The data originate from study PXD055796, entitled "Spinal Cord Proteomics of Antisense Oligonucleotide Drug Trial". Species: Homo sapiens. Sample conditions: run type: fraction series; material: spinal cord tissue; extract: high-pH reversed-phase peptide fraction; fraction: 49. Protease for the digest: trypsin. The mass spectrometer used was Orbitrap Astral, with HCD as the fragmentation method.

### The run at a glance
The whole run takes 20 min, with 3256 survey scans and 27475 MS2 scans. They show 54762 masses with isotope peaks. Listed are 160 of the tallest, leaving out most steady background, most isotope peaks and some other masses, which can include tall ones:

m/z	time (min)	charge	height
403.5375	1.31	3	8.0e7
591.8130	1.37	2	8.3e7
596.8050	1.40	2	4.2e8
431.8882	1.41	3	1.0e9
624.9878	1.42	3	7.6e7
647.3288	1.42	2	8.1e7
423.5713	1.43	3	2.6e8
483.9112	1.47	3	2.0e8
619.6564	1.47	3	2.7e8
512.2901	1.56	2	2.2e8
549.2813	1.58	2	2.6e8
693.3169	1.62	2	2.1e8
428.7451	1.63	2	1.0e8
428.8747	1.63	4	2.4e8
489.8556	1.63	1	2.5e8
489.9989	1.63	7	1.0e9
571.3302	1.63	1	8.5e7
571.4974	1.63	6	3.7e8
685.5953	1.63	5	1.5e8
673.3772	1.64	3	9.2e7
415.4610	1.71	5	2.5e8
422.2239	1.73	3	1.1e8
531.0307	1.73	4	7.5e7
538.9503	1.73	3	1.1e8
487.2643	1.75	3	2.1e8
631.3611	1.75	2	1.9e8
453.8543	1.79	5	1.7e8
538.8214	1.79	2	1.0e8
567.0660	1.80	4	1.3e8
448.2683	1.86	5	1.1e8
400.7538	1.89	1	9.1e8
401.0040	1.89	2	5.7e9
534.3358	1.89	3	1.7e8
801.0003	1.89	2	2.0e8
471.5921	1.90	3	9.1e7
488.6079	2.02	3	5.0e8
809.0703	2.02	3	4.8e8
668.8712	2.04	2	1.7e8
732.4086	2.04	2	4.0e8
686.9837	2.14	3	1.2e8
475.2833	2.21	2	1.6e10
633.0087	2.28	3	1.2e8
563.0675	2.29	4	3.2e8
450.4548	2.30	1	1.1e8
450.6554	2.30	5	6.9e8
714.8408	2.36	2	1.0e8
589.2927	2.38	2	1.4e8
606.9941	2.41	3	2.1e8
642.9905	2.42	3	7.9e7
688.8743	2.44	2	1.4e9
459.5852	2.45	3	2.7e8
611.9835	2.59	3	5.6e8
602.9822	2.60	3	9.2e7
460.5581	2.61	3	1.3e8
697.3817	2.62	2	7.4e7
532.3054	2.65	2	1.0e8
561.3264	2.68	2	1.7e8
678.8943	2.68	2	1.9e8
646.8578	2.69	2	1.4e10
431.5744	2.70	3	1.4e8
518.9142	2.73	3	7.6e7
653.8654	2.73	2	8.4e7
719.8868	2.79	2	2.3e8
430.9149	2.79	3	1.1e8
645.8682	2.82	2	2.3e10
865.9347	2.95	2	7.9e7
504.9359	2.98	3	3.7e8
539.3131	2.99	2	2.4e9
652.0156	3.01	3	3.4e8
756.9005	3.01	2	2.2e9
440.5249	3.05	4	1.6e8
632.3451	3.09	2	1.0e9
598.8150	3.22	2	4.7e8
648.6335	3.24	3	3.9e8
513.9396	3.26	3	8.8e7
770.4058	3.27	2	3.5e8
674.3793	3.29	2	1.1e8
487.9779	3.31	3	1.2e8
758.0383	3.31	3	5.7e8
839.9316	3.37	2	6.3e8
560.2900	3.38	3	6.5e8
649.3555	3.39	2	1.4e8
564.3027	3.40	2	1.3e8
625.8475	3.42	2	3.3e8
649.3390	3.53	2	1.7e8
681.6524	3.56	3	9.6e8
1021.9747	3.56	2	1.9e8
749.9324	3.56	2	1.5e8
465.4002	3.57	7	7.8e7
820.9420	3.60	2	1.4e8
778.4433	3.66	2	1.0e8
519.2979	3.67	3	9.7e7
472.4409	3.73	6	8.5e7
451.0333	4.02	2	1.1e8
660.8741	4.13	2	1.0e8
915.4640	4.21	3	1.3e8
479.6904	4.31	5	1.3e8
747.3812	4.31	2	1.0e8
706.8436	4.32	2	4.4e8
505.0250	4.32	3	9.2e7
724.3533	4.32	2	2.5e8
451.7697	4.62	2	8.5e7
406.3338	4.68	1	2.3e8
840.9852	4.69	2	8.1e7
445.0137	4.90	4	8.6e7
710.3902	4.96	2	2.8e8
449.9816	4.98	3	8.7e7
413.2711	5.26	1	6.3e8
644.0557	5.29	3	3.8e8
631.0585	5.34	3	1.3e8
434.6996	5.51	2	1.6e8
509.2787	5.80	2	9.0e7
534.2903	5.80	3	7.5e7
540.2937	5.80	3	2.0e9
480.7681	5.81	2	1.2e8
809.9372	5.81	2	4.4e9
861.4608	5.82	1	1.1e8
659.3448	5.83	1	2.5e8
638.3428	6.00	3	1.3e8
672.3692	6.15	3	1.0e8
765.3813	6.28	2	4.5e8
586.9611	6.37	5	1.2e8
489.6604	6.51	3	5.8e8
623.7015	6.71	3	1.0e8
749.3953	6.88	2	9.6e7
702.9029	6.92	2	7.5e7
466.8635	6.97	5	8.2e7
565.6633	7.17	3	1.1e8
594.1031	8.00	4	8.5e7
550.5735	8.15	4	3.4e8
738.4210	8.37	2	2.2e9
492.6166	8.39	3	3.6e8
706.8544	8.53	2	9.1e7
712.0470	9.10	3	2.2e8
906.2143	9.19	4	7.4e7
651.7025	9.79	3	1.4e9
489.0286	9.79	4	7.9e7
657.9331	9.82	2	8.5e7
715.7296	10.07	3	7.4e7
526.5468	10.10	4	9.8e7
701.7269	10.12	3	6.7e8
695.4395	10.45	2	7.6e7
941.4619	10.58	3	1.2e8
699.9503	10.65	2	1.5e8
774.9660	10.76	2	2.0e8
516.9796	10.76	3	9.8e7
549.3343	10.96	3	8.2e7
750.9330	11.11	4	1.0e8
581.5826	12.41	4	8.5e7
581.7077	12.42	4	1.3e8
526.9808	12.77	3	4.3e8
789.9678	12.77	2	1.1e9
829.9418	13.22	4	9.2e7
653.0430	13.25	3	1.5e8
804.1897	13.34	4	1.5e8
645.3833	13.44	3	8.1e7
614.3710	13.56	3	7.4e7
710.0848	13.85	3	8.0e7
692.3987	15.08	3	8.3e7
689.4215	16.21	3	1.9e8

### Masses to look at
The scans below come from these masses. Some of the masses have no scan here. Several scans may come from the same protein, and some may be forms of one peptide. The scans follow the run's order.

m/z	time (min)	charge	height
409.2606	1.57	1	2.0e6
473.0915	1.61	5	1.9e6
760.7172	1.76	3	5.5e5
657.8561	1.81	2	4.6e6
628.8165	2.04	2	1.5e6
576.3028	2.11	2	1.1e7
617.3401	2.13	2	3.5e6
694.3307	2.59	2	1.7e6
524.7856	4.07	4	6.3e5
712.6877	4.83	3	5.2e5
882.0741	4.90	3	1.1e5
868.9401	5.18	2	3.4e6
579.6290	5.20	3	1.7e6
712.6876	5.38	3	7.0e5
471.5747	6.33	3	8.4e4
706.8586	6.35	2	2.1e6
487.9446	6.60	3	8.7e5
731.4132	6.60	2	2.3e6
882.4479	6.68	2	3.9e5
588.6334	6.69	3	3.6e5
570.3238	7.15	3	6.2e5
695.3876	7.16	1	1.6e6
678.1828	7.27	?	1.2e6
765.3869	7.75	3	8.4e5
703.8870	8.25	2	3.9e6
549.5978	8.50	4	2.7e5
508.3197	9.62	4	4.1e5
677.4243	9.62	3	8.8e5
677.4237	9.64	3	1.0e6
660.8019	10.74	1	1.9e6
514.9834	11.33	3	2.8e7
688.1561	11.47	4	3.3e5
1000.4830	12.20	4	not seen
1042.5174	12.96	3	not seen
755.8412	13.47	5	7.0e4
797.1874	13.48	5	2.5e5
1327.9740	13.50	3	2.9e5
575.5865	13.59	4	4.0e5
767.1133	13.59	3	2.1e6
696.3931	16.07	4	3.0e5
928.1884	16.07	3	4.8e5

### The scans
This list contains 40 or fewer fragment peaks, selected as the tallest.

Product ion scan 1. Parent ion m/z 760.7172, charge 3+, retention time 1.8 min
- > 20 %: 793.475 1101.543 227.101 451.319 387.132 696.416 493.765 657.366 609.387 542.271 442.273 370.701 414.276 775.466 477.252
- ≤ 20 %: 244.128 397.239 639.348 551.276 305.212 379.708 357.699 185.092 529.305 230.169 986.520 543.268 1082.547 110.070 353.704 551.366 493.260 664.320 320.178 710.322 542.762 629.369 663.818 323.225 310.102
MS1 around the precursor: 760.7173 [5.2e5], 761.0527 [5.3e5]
Marked peaks: 110.070 imm. H | 185.092 internal PS | 227.101 internal PQ(+0.98) | 305.212 cleaved tag | 320.178 b3-18^2 | 370.701 b4-18^2 | 379.708 b4^2 | 387.132 internal PQ(+0.98)C(+57.02) | 397.239 y5^2 | 414.276 a1 | 442.273 b1 | 451.319 y1 | 477.252 y6^2 | 493.765 b6^2 | 529.305 b2 | 542.271 b7-18^2 | 542.762 b7-17^2 | 543.268 b7-17^2 M+1 | 551.276 b7^2 | 609.387 y3 | 629.369 a3 | 639.348 b3-18 | 657.366 b3 | 664.320 b9^2 | 696.416 y4 | 775.466 y5-18 | 793.475 y5 | 986.520 b6 | 1082.547 y7 | 1101.543 b7
Putative peptide: (+304.21)-HSQTIDDPQ(+0.98)C(+57.02)PSGTK(+304.21)
Confidence: almost certain, 99%
Alternatives: none found
Source protein: Collagen alpha-1(IV) chain (COL4A1, P02462)

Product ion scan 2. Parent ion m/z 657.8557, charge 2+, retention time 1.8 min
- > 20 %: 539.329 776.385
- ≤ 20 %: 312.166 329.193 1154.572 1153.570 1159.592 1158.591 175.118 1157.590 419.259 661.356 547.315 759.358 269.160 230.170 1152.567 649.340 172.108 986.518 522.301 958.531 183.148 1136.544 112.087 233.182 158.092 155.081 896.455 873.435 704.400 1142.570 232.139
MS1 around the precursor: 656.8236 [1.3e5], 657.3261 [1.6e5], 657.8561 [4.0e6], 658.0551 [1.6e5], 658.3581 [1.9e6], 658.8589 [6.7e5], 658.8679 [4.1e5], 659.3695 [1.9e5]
Marked peaks: 112.087 imm. R-17 | 155.081 internal PG | 158.092 y1-17 | 175.118 y1 | 232.139 y2 | 312.166 y3-17 | 329.193 y3 | 419.259 b1 | 522.301 y5-17 | 539.329 y5 | 547.315 b2 | 649.340 p-17^2 | 661.356 b3 | 759.358 b4-17 | 776.385 b4 | 873.435 b5 | 896.455 y8 | 958.531 a6 | 986.518 b6
Putative peptide: (+304.21)-NQNDPLPGR
Confidence: almost certain, 99%
Alternatives: none found
Source protein: Cold shock domain-containing protein E1 (CSDE1, O75534)

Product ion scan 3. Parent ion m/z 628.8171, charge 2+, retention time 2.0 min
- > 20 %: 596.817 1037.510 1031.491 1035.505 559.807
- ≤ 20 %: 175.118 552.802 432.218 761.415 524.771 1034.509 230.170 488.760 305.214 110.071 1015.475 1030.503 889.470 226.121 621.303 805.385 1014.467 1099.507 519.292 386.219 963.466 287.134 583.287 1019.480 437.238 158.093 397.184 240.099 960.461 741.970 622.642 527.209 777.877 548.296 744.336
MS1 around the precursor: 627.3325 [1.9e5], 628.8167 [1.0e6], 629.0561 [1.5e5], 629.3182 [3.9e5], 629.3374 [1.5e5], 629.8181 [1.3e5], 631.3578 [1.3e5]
Marked peaks: 158.093 y1-17 | 175.118 y1 | 287.134 y2-17 | 305.214 cleaved tag | 432.218 y3 | 519.292 b2-64 | 583.287 b2 | 596.817 p-64^2 | 761.415 b4-64 | 805.385 y6
Putative peptide: (+304.21)-M(+15.99)MLEQER
Confidence: highly likely, 85%
Alternatives: something unlisted (less likely, 15%)
Source protein: Kinesin-1 heavy chain (KIF5B, P33176)

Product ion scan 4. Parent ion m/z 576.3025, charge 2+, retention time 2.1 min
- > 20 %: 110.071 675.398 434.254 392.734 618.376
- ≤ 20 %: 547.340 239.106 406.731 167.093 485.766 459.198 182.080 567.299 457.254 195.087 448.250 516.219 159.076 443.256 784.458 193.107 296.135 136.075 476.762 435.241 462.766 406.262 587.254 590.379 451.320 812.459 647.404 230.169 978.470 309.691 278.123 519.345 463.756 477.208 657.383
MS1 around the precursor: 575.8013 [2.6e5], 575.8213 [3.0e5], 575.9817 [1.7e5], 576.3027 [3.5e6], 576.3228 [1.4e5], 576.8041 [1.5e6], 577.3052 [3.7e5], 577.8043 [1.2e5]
Marked peaks: 110.071 imm. H | 136.075 imm. Y | 159.076 internal TG | 167.093 internal GH-28 | 182.080 y1 | 195.087 internal GH | 278.123 internal GHT-18 | 296.135 internal GHT | 406.262 a1 | 406.731 b5^2 | 434.254 b1 | 448.250 b6-18^2 | 457.254 b6^2 | 459.198 y4-18 | 476.762 b7-18^2 | 477.208 y4 | 485.766 b7^2 | 516.219 y5-18 | 519.345 a2 | 547.340 b2 | 567.299 p-18^2 | 587.254 y6-18 | 590.379 a3 | 618.376 b3 | 647.404 a4 | 657.383 b4-18 | 675.398 b4 | 784.458 a5 | 812.459 b5
Putative peptide: (+304.21)-ELAGHTGY
Confidence: almost certain, 99%
Alternatives: none found
Source protein: Guanine nucleotide-binding protein G(I)/G(S)/G(T) subunit beta-1 (GNB1, P62873)

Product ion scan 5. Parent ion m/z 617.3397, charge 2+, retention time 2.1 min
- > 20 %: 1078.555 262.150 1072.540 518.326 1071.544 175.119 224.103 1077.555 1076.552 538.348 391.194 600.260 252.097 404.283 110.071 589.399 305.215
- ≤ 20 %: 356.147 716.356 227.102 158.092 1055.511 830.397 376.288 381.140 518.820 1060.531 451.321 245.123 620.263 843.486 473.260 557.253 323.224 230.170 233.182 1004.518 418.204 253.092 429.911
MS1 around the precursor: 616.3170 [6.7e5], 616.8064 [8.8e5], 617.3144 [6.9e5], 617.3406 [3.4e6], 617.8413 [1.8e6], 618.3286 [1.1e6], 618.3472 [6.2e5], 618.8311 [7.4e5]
Marked peaks: 158.092 y1-17 | 175.119 y1 | 245.123 y2-17 | 262.150 y2 | 305.215 cleaved tag | 356.147 internal PEE | 376.288 a1 | 391.194 y3 | 404.283 b1 | 518.326 b2 | 589.399 a3 | 600.260 y5-17 | 716.356 y6 | 830.397 y7 | 843.486 b5
Putative peptide: (+304.21)-VNVPEESR
Confidence: almost certain, 99%
Alternatives: none found
Source protein: Gamma-adducin (ADD3, Q9UEY8)

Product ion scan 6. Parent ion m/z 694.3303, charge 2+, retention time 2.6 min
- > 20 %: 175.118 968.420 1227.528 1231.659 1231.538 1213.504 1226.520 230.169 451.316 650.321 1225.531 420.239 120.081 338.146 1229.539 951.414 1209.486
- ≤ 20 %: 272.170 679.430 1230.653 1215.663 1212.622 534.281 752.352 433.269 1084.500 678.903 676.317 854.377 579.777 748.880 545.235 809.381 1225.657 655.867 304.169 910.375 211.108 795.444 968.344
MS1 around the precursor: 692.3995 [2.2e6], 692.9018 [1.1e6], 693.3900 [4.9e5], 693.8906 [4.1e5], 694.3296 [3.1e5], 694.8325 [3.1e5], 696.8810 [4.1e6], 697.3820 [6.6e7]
Marked peaks: 120.081 imm. F | 175.118 y1 | 420.239 b1 | 534.281 b2 | 752.352 b4 | 809.381 b5 | 854.377 y8 | 968.420 y9 | 1084.500 b8
Putative peptide: (+304.21)-DNSMGFGAER
Confidence: almost certain, 99%
Alternatives: none found
Source protein: Cold shock domain-containing protein E1 (CSDE1, O75534)

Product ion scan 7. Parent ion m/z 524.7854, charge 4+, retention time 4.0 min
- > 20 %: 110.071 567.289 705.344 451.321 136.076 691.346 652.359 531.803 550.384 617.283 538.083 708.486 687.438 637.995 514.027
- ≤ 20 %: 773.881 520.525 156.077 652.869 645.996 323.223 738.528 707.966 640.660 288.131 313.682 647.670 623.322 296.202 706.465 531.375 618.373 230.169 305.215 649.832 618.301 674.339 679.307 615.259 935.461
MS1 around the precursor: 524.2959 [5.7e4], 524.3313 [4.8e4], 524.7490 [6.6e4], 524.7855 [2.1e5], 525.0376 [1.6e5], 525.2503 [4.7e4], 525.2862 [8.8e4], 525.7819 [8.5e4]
Marked peaks: 110.071 imm. H | 305.215 cleaved tag | 451.321 y1 | 520.525 p-17^4 | 550.384 y2 | 567.289 b7^2 | 618.373 b3 | 687.438 y3 | 705.344 b9^2 | 773.881 b10^2
Putative peptide: (+304.21)-AELDREDFEHVK(+304.21)
Confidence: highly likely, 90%
Alternatives: none found
Source protein: Cadherin-1 (CDH1, P12830)

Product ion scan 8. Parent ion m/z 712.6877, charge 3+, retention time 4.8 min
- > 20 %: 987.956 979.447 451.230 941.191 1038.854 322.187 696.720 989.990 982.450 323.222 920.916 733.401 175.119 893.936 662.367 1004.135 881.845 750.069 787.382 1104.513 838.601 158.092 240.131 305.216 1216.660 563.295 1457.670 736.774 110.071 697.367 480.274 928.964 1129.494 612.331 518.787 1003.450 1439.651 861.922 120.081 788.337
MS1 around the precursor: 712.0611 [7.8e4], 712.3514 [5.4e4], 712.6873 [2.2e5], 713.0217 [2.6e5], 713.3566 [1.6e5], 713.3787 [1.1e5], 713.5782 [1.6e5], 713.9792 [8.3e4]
Marked peaks: 120.081 imm. F | 158.092 y1-17 | 175.119 y1 | 305.216 cleaved tag | 322.187 y2 | 451.230 y3 | 563.295 b2 | 662.367 b3 | 733.401 b4 | 787.382 y14^2 | 1129.494 y9-17 | 1457.670 y13-17
Putative peptide: (+304.21)-EEVASAVSSSYRN(+0.98)EFR
Confidence: highly likely, 90%
Alternatives: none found
Source protein: Microtubule-associated protein 6 (MAP6, Q96JE9)

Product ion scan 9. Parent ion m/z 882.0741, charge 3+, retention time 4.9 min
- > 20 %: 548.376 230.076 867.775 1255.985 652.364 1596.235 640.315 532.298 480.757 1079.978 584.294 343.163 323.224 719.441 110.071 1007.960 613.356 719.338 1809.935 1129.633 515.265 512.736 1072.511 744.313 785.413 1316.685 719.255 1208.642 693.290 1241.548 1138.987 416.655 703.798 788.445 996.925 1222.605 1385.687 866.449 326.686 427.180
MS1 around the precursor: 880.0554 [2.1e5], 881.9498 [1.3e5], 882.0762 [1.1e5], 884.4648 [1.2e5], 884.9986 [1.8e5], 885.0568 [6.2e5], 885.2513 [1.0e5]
Marked peaks: 110.071 imm. H | 652.364 b3 | 703.798 y11^2 | 996.925 y16^2
Putative peptide: (+304.21)-SLM(+15.99)LENTEC(+57.02)HSIYEESPER
Confidence: about even, 60%
Alternatives: something unlisted (about even, 40%)
Source protein: WD repeat-containing protein 47 (WDR47, O94967), if the peptide is right

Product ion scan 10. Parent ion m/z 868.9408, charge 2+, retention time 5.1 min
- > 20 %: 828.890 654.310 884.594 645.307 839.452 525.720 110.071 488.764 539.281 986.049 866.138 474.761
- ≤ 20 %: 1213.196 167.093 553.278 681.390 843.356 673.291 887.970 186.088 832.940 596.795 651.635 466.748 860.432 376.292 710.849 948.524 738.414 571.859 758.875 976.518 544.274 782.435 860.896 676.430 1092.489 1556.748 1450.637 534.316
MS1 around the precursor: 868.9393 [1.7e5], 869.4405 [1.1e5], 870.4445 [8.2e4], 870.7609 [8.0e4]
Marked peaks: 110.071 imm. H | 488.764 b6^2 | 534.316 b2 | 544.274 b7-18^2 | 553.278 b7^2 | 596.795 b8^2 | 645.307 b9-18^2 | 654.310 b9^2 | 681.390 b3 | 710.849 b10^2 | 758.875 b11-18^2 | 782.435 b4 | 839.452 b5 | 860.432 p-17^2 | 976.518 b6
Putative peptide: (+304.21)-QTFTGHESDINAI
Confidence: almost certain, 99%
Alternatives: none found
Source protein: Guanine nucleotide-binding protein G(I)/G(S)/G(T) subunit beta-1 (GNB1, P62873) (or a close relative)

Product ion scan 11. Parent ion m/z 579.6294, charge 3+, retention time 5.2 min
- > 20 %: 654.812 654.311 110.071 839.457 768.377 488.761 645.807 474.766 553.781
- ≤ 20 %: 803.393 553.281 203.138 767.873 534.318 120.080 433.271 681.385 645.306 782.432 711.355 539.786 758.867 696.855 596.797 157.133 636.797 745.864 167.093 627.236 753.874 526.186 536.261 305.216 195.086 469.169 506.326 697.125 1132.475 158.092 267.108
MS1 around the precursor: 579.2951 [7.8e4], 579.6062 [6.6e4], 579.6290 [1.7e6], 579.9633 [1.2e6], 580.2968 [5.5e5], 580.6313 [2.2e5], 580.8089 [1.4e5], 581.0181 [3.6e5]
The same neutral mass as scan 10, at another charge and at about the same time. Recurring here: that scan's b2, b3, b4, b5, b6^2, b7^2, b8^2 and b9^2.
Marked peaks: 110.071 imm. H | 120.080 imm. F | 167.093 internal GH-28 | 195.086 internal GH | 203.138 y2 | 267.108 internal HE | 433.271 b1 | 469.169 internal HESD | 488.761 b6^2 | 506.326 a2 | 534.318 b2 | 553.281 b7^2 | 553.781 b7^2 M+1 | 596.797 b8^2 | 645.306 b9-18^2 | 654.311 b9^2 | 681.385 b3 | 758.867 b11-18^2 | 767.873 b11^2 | 768.377 b11^2 M+1 | 782.432 b4 | 803.393 b12^2 | 839.457 b5
Putative peptide: (+304.21)-QTFTGHESDINAI
Confidence: almost certain, 99%
Alternatives: none found
Source protein: Guanine nucleotide-binding protein G(I)/G(S)/G(T) subunit beta-1 (GNB1, P62873) (or a close relative)

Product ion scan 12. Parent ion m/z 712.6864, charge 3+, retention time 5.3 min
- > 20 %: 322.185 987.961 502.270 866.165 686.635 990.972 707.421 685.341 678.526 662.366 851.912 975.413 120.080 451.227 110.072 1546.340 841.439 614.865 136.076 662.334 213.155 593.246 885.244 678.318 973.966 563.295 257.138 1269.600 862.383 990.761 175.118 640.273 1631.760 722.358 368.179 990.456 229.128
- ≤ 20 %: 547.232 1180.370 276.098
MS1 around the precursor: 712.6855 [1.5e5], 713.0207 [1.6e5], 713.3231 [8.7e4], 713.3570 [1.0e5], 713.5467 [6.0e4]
Same precursor as scan 8. Recurring here: scan 8's b2, b3, y1, y2 and y3.
Marked peaks: 120.080 imm. F | 136.076 imm. Y | 175.118 y1 | 322.185 y2 | 451.227 y3 | 563.295 b2 | 662.366 b3 | 722.358 y5
Putative peptide: (+304.21)-EEVASAVSSSYRN(+0.98)EFR
Confidence: more likely than not, 75%
Alternatives: something unlisted (less likely, 25%)
Source protein: Microtubule-associated protein 6 (MAP6, Q96JE9), if the peptide is right

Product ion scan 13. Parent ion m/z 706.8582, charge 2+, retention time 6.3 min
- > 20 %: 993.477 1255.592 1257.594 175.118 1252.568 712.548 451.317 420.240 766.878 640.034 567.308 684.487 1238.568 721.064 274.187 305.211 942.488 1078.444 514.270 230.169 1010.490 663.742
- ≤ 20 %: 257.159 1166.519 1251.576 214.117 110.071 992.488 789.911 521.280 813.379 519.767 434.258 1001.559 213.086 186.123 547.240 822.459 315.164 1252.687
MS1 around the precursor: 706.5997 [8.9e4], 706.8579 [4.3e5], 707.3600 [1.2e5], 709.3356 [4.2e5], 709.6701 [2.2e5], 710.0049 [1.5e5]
Marked peaks: 175.118 y1 | 257.159 y2-17 | 274.187 y2 | 305.211 cleaved tag | 420.240 b1 | 567.308 b2 | 993.477 y7 | 1010.490 b5
Putative peptide: (+304.21)-DFWEQEVR
Confidence: almost certain, 99%
Alternatives: none found
Source protein: Phosphoenolpyruvate carboxykinase [GTP], mitochondrial (PCK2, Q16822)

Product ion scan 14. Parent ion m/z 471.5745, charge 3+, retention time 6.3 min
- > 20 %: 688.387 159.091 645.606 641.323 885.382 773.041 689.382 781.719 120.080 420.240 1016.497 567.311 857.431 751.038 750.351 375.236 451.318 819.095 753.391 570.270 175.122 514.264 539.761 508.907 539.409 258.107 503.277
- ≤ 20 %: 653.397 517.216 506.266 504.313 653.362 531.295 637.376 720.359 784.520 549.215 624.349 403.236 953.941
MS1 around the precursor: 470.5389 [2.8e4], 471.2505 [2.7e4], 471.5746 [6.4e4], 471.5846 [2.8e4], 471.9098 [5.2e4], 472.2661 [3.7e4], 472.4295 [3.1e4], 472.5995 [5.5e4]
The same neutral mass as scan 13, in a different charge state and at about the same time. Shared peaks include scan 13's b1, b2 and y1.
Marked peaks: 120.080 imm. F | 159.091 imm. W | 175.122 y1 | 403.236 y3 | 420.240 b1 | 514.264 y4-17 | 531.295 y4 | 567.311 b2 | 753.391 b3
Putative peptide: (+304.21)-DFWEQEVR
Confidence: almost certain, 99%
Alternatives: none found
Source protein: Phosphoenolpyruvate carboxykinase [GTP], mitochondrial (PCK2, Q16822)

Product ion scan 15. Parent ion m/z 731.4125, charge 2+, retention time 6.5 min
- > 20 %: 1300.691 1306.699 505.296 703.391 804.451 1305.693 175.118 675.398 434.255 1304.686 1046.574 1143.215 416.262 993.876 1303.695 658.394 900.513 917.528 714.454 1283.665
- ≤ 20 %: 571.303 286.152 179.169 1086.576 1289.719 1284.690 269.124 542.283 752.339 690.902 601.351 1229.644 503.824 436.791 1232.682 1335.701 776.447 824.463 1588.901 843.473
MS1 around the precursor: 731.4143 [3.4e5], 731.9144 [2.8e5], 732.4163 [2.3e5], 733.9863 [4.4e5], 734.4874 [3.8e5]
Marked peaks: 175.118 y1 | 286.152 y2-17 | 416.262 y3 | 658.394 y5 | 675.398 b4 | 776.447 a5 | 804.451 b5 | 900.513 y7 | 917.528 b6 | 1046.574 b7 | 1086.576 y9
Putative peptide: (+304.21)-AGEIELELQR
Confidence: almost certain, 99%
Alternatives: none found
Source protein: Alanine aminotransferase 2 (GPT2, Q8TD30)

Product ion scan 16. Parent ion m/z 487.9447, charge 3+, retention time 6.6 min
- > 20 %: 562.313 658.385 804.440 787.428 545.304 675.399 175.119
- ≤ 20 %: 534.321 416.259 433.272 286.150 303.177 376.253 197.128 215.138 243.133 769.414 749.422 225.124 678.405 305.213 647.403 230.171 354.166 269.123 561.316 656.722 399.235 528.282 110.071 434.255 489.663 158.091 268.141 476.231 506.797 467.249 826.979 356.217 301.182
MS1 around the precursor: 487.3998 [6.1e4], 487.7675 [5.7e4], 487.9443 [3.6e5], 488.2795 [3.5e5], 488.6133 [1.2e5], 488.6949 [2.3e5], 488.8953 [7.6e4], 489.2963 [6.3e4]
Same neutral mass as scan 15, at another charge and at about the same time. The peaks in common include that scan's b4, b5, y1, y3 and y5.
Marked peaks: 158.091 y1-17 | 175.119 y1 | 215.138 internal EI-28 | 225.124 internal EI-18 | 243.133 internal EI | 286.150 y2-17 | 303.177 y2 | 305.213 cleaved tag | 356.217 internal IEL | 376.253 b1 | 399.235 y3-17 | 416.259 y3 | 433.272 b2 | 534.321 a3 | 545.304 y4 | 562.313 b3 | 647.403 a4 | 658.385 y5 | 675.399 b4 | 769.414 y6-18 | 787.428 y6 | 804.440 b5
Putative peptide: (+304.21)-AGEIELELQR
Confidence: almost certain, 99%
Alternatives: none found
Source protein: Alanine aminotransferase 2 (GPT2, Q8TD30)

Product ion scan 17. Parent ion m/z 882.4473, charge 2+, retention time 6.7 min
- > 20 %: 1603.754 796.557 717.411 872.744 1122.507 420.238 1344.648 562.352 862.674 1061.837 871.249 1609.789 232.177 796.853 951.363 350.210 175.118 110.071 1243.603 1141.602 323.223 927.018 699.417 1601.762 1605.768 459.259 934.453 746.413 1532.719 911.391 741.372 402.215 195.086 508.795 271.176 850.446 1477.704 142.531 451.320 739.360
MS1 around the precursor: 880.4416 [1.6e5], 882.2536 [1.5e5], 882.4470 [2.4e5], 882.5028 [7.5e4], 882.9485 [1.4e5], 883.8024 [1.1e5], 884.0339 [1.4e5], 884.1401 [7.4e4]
Marked peaks: 175.118 y1 | 271.176 y2-17 | 420.238 b1 | 1243.603 y11 | 1344.648 y12
Putative peptide: (+304.21)-DTPQGEDMLNAIR
Confidence: highly likely, 90%
Alternatives: none found
Source protein: Protein MTSS 1 (MTSS1, O43312)

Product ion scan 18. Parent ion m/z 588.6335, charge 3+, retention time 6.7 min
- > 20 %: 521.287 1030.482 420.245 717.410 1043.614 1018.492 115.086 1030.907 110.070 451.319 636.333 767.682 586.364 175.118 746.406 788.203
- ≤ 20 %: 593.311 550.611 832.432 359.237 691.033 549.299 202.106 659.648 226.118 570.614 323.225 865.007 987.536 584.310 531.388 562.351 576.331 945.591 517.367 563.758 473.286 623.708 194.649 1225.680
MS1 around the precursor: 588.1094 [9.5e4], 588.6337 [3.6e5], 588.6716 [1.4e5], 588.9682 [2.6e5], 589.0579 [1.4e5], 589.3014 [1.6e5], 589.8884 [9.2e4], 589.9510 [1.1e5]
Marked peaks: 175.118 y1 | 226.118 internal PQ | 359.237 y3 | 420.245 b1 | 473.286 y4 | 521.287 b2 | 586.364 y5 | 717.410 y6 | 746.406 b4 | 832.432 y7 | 1018.492 y9 | 1030.482 b7-17
Putative peptide: (+304.21)-DTPQGEDMLNAIR
Confidence: almost certain, 99%
Alternatives: none found
Source protein: Protein MTSS 1 (MTSS1, O43312)

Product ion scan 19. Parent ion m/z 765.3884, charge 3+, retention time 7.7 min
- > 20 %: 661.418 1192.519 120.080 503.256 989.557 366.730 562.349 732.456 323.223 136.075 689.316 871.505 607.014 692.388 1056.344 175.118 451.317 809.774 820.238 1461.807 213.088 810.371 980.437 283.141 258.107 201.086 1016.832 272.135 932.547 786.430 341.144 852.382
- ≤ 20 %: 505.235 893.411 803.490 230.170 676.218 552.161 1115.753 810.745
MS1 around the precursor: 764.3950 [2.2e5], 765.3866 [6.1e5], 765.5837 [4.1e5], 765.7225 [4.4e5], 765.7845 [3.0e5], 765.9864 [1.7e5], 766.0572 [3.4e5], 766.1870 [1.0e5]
Marked peaks: 136.075 imm. Y | 175.118 y1 | 201.086 internal AE | 213.088 internal PD | 258.107 internal AEG | 341.144 internal PDQ | 503.256 y5 | 562.349 b3 | 661.418 b4 | 689.316 y7 | 732.456 b5 | 803.490 b6 | 852.382 y8 | 980.437 y9 | 989.557 b8 | 1192.519 y11
Putative peptide: (+304.21)-SLGVAAEGLPDQYADGEAAR
Confidence: almost certain, 99%
Alternatives: none found
Source protein: Glycine N-methyltransferase (GNMT, Q14749)

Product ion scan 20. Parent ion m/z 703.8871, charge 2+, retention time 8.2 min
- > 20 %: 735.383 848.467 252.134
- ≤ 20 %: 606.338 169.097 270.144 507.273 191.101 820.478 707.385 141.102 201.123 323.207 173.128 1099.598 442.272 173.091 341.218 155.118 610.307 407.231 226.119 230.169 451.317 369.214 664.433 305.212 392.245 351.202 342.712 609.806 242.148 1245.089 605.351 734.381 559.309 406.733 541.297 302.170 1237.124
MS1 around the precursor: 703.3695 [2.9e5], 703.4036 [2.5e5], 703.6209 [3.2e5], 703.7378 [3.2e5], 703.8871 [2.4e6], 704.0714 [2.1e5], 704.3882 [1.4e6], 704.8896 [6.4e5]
Marked peaks: 141.102 internal PA-28 | 169.097 internal PA | 173.091 y2-18 | 173.128 internal TV-28 | 191.101 y2 | 201.123 internal TV | 252.134 internal PAT-18 | 270.144 internal PAT | 302.170 internal TVT | 305.212 cleaved tag | 369.214 internal PATV | 392.245 b1 | 507.273 b2 | 541.297 y6-18 | 559.309 y6 | 606.338 b3 | 707.385 a4 | 735.383 b4 | 848.467 b5 | 1099.598 b8-18
Putative peptide: (+304.21)-SDVEIPATVTA
Confidence: almost certain, 99%
Alternatives: none found
Source protein: Gamma-adducin (ADD3, Q9UEY8)

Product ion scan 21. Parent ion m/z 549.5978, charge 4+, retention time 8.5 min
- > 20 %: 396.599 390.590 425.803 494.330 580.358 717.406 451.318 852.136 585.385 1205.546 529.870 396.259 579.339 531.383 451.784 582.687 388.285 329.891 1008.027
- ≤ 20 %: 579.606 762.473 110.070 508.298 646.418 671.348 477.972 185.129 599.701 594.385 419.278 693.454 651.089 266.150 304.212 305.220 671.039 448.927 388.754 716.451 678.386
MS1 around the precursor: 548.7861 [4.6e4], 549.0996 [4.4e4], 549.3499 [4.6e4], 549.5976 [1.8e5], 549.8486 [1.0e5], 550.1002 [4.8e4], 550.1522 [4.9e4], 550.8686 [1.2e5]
Marked peaks: 110.070 imm. H | 185.129 internal LA | 329.891 b3^3 | 396.599 b5^3 | 425.803 b2^2 | 451.318 y1 | 477.972 b7^3 | 494.330 b3^2 | 580.358 y2 | 585.385 b5-18^2 | 594.385 b5^2 | 693.454 y3 | 716.451 b7^2
Putative peptide: (+304.21)-K(+304.21)LHISMLALEK(+304.21)
Confidence: almost certain, 99%
Alternatives: none found
Source protein: WD repeat-containing protein 47 (WDR47, O94967)

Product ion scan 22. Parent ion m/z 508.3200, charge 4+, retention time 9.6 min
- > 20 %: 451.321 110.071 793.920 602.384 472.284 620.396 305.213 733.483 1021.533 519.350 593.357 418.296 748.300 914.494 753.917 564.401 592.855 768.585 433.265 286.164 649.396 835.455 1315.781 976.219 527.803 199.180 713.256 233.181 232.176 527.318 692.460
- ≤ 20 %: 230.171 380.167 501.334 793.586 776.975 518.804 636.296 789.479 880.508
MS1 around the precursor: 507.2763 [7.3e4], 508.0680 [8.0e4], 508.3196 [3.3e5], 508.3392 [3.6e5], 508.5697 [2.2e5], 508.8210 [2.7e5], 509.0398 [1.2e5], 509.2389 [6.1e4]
Marked peaks: 110.071 imm. H | 305.213 cleaved tag | 380.167 internal QHN | 418.296 b1 | 433.265 y8^3 | 451.321 y1 | 472.284 y5^2 | 501.334 b2-18 | 527.803 y6-17^2 | 564.401 y2 | 592.855 y7^2 | 593.357 y7^2 M+1 | 602.384 b3-18 | 620.396 b3 | 649.396 y8^2 | 692.460 y3 | 789.479 y4-17
Putative peptide: (+304.21)-LTTLLLQHNQIK(+304.21)
Confidence: almost certain, 99%
Alternatives: none found
Source protein: Leucine-rich repeat-containing protein 17 (LRRC17, Q8N6Y2)

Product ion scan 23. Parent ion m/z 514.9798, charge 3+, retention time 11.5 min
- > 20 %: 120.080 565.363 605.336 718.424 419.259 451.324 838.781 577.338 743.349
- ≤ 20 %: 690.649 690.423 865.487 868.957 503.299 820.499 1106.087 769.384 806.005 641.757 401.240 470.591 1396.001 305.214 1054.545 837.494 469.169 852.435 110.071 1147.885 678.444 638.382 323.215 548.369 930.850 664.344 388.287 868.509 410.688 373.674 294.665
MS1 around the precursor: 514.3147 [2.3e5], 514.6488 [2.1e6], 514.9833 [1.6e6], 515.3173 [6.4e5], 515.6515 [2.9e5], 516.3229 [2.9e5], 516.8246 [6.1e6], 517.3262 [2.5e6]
Marked peaks: 120.080 imm. F | 305.214 cleaved tag | 419.259 b1 | 451.324 y1 | 565.363 y2 | 577.338 a2 | 605.336 b2 | 678.444 y3 | 690.423 a3 | 718.424 b3 | 837.494 a4 | 865.487 b4
Putative peptide: (+304.21)-NWLFLNK(+304.21)
Confidence: almost certain, 99%
Alternatives: none found
Source protein: Ubiquitin carboxyl-terminal hydrolase 32 (USP32, Q8NFA0)

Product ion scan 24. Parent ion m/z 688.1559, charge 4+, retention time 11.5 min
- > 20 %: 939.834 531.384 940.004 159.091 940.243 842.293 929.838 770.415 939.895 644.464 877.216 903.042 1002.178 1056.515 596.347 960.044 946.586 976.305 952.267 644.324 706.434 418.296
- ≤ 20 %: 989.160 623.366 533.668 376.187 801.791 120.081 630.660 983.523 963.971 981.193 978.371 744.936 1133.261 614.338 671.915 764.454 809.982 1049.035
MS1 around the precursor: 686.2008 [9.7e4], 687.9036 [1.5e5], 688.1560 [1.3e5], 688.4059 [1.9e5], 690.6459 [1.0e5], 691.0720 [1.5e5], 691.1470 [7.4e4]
Marked peaks: 159.091 imm. W | 418.296 b1 | 531.384 b2 | 644.464 b3 | 706.434 y6 | 960.044 y14^2
Putative peptide: (+304.21)-LIIWDSYTTNK(+304.21)VHAIPLR selected as M+1
Confidence: about even, 60%
Alternatives: something unlisted (about even, 40%)
Source protein: Guanine nucleotide-binding protein G(I)/G(S)/G(T) subunit beta-1 (GNB1, P62873) (or a close relative), if the peptide is right

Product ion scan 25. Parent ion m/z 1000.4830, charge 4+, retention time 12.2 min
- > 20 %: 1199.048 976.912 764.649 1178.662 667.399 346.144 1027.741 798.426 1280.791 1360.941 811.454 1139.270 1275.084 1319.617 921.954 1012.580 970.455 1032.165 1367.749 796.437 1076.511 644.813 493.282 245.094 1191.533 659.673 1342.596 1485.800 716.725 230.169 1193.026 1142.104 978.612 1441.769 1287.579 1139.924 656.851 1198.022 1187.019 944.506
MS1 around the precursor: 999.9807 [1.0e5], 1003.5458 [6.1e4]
Marked peaks: 667.399 y3 | 796.437 y4 | 811.454 b4 | 1076.511 b15^2
Putative peptide: (+304.21)-YITEPEMVFEEHEVNEDIQPM(+15.99)TAFESEK(+304.21) selected as M+3
Confidence: less likely, 35%
Alternatives: (+304.21)-YITEPEM(+15.99)VFEEHEVNEDIQPMTAFESEK(+304.21) selected as M+3 (less likely, 20%); something unlisted (about even, 45%)
Source protein: G-rich sequence factor 1 (GRSF1, Q12849), if the peptide is right

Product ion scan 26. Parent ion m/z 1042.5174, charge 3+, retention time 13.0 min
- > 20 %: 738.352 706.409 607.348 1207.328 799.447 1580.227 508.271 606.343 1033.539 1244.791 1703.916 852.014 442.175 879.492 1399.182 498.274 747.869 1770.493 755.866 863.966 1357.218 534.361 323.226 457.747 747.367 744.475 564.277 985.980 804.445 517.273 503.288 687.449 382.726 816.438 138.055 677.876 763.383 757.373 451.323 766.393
Marked peaks: 451.323 y1 | 534.361 y2-64 | 564.277 y7^2 | 606.343 b3 | 607.348 b3 M+1 | 706.409 y4-64 | 804.445 b5 | 1033.539 b7
Putative peptide: (+304.21)-SVDPTQTEYQGMIEIVEEGDM(+15.99)K(+304.21) selected as M+2
Confidence: about even, 40%
Alternatives: (+304.21)-SVDPTQTEYQGM(+15.99)IEIVEEGDMK(+304.21) selected as M+2 (less likely, 15%); something unlisted (about even, 45%)
Source protein: Cold shock domain-containing protein E1 (CSDE1, O75534), if the peptide is right

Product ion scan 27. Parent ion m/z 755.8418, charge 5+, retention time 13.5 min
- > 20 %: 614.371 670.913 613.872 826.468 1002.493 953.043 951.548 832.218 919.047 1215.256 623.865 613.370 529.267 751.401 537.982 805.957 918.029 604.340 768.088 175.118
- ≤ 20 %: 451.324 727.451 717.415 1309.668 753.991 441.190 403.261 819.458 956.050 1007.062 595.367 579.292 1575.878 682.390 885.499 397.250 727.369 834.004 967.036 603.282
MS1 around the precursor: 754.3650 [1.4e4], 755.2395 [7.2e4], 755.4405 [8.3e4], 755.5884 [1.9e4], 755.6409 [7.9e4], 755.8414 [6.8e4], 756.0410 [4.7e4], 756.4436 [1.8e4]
Marked peaks: 175.118 y1 | 403.261 y4^2 | 613.872 b6^2 | 614.371 b6^2 M+1 | 918.029 y14^2 | 953.043 y15-17^2
Putative peptide: (+304.21)-K(+304.21)FGGIDILVNNASAISLTNTLDTPTK(+304.21)R selected as M+3
Confidence: about even, 55%
Alternatives: something unlisted (about even, 45%)
Source protein: Hydroxysteroid dehydrogenase-like protein 2 (HSDL2, Q6YN16), if the peptide is right

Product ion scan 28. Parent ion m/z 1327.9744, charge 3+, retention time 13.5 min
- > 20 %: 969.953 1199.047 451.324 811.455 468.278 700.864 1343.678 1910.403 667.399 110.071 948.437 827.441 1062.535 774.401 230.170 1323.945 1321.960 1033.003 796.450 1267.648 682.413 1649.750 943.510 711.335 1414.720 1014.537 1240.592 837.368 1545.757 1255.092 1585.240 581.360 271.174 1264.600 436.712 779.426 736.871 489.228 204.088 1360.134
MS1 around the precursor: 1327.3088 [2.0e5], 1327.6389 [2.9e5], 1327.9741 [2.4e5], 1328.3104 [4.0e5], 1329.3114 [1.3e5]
Marked peaks: 110.071 imm. H | 451.324 y1 | 468.278 b1 | 581.360 b2 | 667.399 y3 | 682.413 b3 | 779.426 y4-17 | 796.450 y4 | 811.455 b4 | 943.510 y5 | 969.953 b13^2 | 1014.537 y6 | 1255.092 b18^2 | 1267.648 b8 | 1343.678 y9 | 1414.720 b9 | 1585.240 y24^2 | 1649.750 y25^2
Putative peptide: (+304.21)-YITEPEMVFEEHEVNEDIQPMTAFESEK(+304.21) selected as M+2
Confidence: almost certain, 99%
Alternatives: none found
Source protein: G-rich sequence factor 1 (GRSF1, Q12849)

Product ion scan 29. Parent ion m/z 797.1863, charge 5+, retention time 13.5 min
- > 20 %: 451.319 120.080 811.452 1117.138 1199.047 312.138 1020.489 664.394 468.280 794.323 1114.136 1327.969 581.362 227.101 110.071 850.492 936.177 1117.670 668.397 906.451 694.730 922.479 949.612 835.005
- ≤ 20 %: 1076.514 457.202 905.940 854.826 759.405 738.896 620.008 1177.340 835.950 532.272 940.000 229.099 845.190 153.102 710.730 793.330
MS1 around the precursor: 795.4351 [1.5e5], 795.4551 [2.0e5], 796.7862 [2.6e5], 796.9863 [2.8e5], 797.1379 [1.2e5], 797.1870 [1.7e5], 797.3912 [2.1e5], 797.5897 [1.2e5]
Marked peaks: 110.071 imm. H | 120.080 imm. F | 451.319 y1 | 468.280 b1 | 581.362 b2 | 664.394 b3-18 | 811.452 b4 | 905.940 y13-18^2 | 1076.514 b15^2
Putative peptide: (+304.21)-YITEPEMVFEEHEVNEDIQPMTAFESEK(+304.21) selected as M+2
Confidence: about even, 55%
Alternatives: something unlisted (about even, 45%)
Source protein: G-rich sequence factor 1 (GRSF1, Q12849), if the peptide is right

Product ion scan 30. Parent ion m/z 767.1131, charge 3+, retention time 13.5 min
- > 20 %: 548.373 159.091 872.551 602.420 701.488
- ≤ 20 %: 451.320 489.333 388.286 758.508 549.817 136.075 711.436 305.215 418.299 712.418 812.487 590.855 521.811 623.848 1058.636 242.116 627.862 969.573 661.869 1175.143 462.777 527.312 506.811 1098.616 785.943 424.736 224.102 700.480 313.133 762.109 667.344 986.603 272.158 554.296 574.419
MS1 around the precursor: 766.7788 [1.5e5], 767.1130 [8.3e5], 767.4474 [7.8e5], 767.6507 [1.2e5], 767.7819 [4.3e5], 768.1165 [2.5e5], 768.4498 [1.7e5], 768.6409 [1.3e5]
Marked peaks: 136.075 imm. Y | 159.091 imm. W | 305.215 cleaved tag | 418.299 b1 | 451.320 y1 | 489.333 b2 | 548.373 y2 | 574.419 a3 | 602.420 b3 | 701.488 b4 | 711.436 y3 | 758.508 b5 | 812.487 y4 | 872.551 b6 | 1058.636 b7
Putative peptide: (+304.21)-LALVGNWGTTGLTYPK(+304.21)
Confidence: almost certain, 99%
Alternatives: none found
Source protein: Dysferlin (DYSF, O75923)

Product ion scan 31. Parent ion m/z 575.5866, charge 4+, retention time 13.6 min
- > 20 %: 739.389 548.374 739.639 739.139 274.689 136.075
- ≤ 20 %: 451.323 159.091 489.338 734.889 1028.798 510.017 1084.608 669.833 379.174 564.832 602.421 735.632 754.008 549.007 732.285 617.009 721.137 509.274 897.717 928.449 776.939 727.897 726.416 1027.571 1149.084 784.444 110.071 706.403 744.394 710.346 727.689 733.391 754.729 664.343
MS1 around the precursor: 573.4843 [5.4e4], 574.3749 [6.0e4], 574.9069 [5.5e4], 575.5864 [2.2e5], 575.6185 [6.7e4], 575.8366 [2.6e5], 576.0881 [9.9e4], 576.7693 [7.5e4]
Same neutral mass as scan 30, in a different charge state and at about the same time. Recurring here: scan 30's b2, b3, y1 and y2.
Marked peaks: 136.075 imm. Y | 159.091 imm. W | 274.689 y2^2 | 451.323 y1 | 489.338 b2 | 548.374 y2 | 602.421 b3
Putative peptide: (+304.21)-LALVGNWGTTGLTYPK(+304.21)
Confidence: highly likely, 90%
Alternatives: none found
Source protein: Dysferlin (DYSF, O75923)

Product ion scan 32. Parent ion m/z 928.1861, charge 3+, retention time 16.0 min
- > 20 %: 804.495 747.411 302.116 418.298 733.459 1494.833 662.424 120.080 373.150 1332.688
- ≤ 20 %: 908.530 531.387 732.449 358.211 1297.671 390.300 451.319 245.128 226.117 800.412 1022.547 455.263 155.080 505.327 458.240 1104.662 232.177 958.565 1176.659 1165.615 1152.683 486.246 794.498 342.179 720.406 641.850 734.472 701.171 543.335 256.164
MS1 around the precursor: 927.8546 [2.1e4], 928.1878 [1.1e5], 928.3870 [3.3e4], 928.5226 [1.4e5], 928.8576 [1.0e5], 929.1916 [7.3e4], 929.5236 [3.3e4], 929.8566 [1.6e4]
Marked peaks: 120.080 imm. F | 155.080 internal PG | 226.117 internal APG | 245.128 internal PF | 302.116 internal PGM(+15.99) | 342.179 internal PPF | 358.211 internal PFI | 373.150 internal APGM(+15.99) | 390.300 a1 | 418.298 b1 | 451.319 y1 | 455.263 internal IPPF | 531.387 b2 | 641.850 y8-17^2 | 662.424 b3 | 733.459 b4 | 747.411 y10^2 | 794.498 y4 | 804.495 b5 | 908.530 y5 | 958.565 b7 | 1022.547 y6-17 | 1152.683 y7 | 1176.659 b9
Putative peptide: (+304.21)-ILMAAPGM(+15.99)AIPPFIMNTLEK(+304.21)
Confidence: almost certain, 99%
Alternatives: none found
Source protein: Sideroflexin-1 (SFXN1, Q9H9B4)

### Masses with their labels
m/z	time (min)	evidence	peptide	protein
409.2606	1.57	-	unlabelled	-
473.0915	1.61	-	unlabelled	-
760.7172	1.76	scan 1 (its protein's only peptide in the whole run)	(+304.21)-HSQTIDDPQ(+0.98)C(+57.02)PSGTK(+304.21)	COL4A1 (rests on one peptide)
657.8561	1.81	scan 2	(+304.21)-NQNDPLPGR	CSDE1
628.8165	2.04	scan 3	(+304.21)-M(+15.99)MLEQER	KIF5B
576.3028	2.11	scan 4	(+304.21)-ELAGHTGY	GNB1
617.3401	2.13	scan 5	(+304.21)-VNVPEESR	ADD3
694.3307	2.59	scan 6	(+304.21)-DNSMGFGAER	CSDE1
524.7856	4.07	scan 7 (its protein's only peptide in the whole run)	(+304.21)-AELDREDFEHVK(+304.21)	CDH1 (rests on one peptide)
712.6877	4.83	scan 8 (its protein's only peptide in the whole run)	(+304.21)-EEVASAVSSSYRN(+0.98)EFR	MAP6 (rests on one peptide)
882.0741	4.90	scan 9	(+304.21)-SLM(+15.99)LENTEC(+57.02)HSIYEESPER (uncertain)	WDR47, if the peptide is right
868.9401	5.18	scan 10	(+304.21)-QTFTGHESDINAI	GNB1 (or a close relative)
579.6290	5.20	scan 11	(+304.21)-QTFTGHESDINAI	GNB1 (or a close relative)
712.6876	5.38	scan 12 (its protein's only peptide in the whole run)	(+304.21)-EEVASAVSSSYRN(+0.98)EFR (uncertain)	MAP6, if the peptide is right (rests on one peptide)
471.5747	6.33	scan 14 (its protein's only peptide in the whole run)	(+304.21)-DFWEQEVR	PCK2 (rests on one peptide)
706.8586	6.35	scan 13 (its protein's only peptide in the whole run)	(+304.21)-DFWEQEVR	PCK2 (rests on one peptide)
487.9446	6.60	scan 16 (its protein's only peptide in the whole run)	(+304.21)-AGEIELELQR	GPT2 (rests on one peptide)
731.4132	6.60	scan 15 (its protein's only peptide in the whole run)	(+304.21)-AGEIELELQR	GPT2 (rests on one peptide)
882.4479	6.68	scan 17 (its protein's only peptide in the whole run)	(+304.21)-DTPQGEDMLNAIR	MTSS1 (rests on one peptide)
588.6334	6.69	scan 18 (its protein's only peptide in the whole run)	(+304.21)-DTPQGEDMLNAIR	MTSS1 (rests on one peptide)
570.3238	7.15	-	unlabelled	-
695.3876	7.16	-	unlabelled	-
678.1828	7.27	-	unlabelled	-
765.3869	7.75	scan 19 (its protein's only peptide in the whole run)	(+304.21)-SLGVAAEGLPDQYADGEAAR	GNMT (rests on one peptide)
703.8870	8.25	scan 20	(+304.21)-SDVEIPATVTA	ADD3
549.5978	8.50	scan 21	(+304.21)-K(+304.21)LHISMLALEK(+304.21)	WDR47
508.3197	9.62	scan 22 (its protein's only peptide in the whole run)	(+304.21)-LTTLLLQHNQIK(+304.21)	LRRC17 (rests on one peptide)
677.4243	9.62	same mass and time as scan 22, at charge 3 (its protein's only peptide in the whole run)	(+304.21)-LTTLLLQHNQIK(+304.21)	LRRC17 (rests on one peptide)
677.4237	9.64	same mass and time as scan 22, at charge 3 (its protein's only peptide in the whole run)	(+304.21)-LTTLLLQHNQIK(+304.21)	LRRC17 (rests on one peptide)
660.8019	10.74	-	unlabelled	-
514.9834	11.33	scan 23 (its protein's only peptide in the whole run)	(+304.21)-NWLFLNK(+304.21)	USP32 (rests on one peptide)
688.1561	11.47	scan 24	(+304.21)-LIIWDSYTTNK(+304.21)VHAIPLR selected as M+1 (uncertain)	GNB1 (or a close relative), if the peptide is right
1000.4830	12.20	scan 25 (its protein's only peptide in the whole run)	(+304.21)-YITEPEMVFEEHEVNEDIQPM(+15.99)TAFESEK(+304.21) selected as M+3 (only a guess)	GRSF1, if the peptide is right (rests on one peptide)
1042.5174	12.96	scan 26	(+304.21)-SVDPTQTEYQGMIEIVEEGDM(+15.99)K(+304.21) selected as M+2 (only a guess)	CSDE1, if the peptide is right
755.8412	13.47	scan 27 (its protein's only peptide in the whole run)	(+304.21)-K(+304.21)FGGIDILVNNASAISLTNTLDTPTK(+304.21)R selected as M+3 (uncertain)	HSDL2, if the peptide is right (rests on one peptide)
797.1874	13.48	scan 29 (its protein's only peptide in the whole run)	(+304.21)-YITEPEMVFEEHEVNEDIQPMTAFESEK(+304.21) selected as M+2 (uncertain)	GRSF1, if the peptide is right (rests on one peptide)
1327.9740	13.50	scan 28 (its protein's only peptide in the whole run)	(+304.21)-YITEPEMVFEEHEVNEDIQPMTAFESEK(+304.21) selected as M+2	GRSF1 (rests on one peptide)
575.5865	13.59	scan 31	(+304.21)-LALVGNWGTTGLTYPK(+304.21)	DYSF
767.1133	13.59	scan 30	(+304.21)-LALVGNWGTTGLTYPK(+304.21)	DYSF
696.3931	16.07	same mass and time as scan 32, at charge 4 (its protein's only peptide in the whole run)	(+304.21)-ILMAAPGM(+15.99)AIPPFIMNTLEK(+304.21)	SFXN1 (rests on one peptide)
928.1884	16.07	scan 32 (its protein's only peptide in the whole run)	(+304.21)-ILMAAPGM(+15.99)AIPPFIMNTLEK(+304.21)	SFXN1 (rests on one peptide)

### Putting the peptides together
- Scans 2 and 6: 2 peptides of Cold shock domain-containing protein E1 (CSDE1, O75534). These scans cover residues 278-286 and 780-789 of its 798 residues. Scan 26 may belong here too.
- Scans 4, 10 and 11: 2 peptides of Guanine nucleotide-binding protein G(I)/G(S)/G(T) subunit beta-1 (GNB1, P62873). These scans cover residues 138-145 and 220-232 of its 340 residues. 1 of the peptides could also come from a close relative. Scan 24 may belong here too.
- Scans 5 and 20: 2 peptides of Gamma-adducin (ADD3, Q9UEY8). These scans cover residues 402-412 and 449-456 of its 706 residues.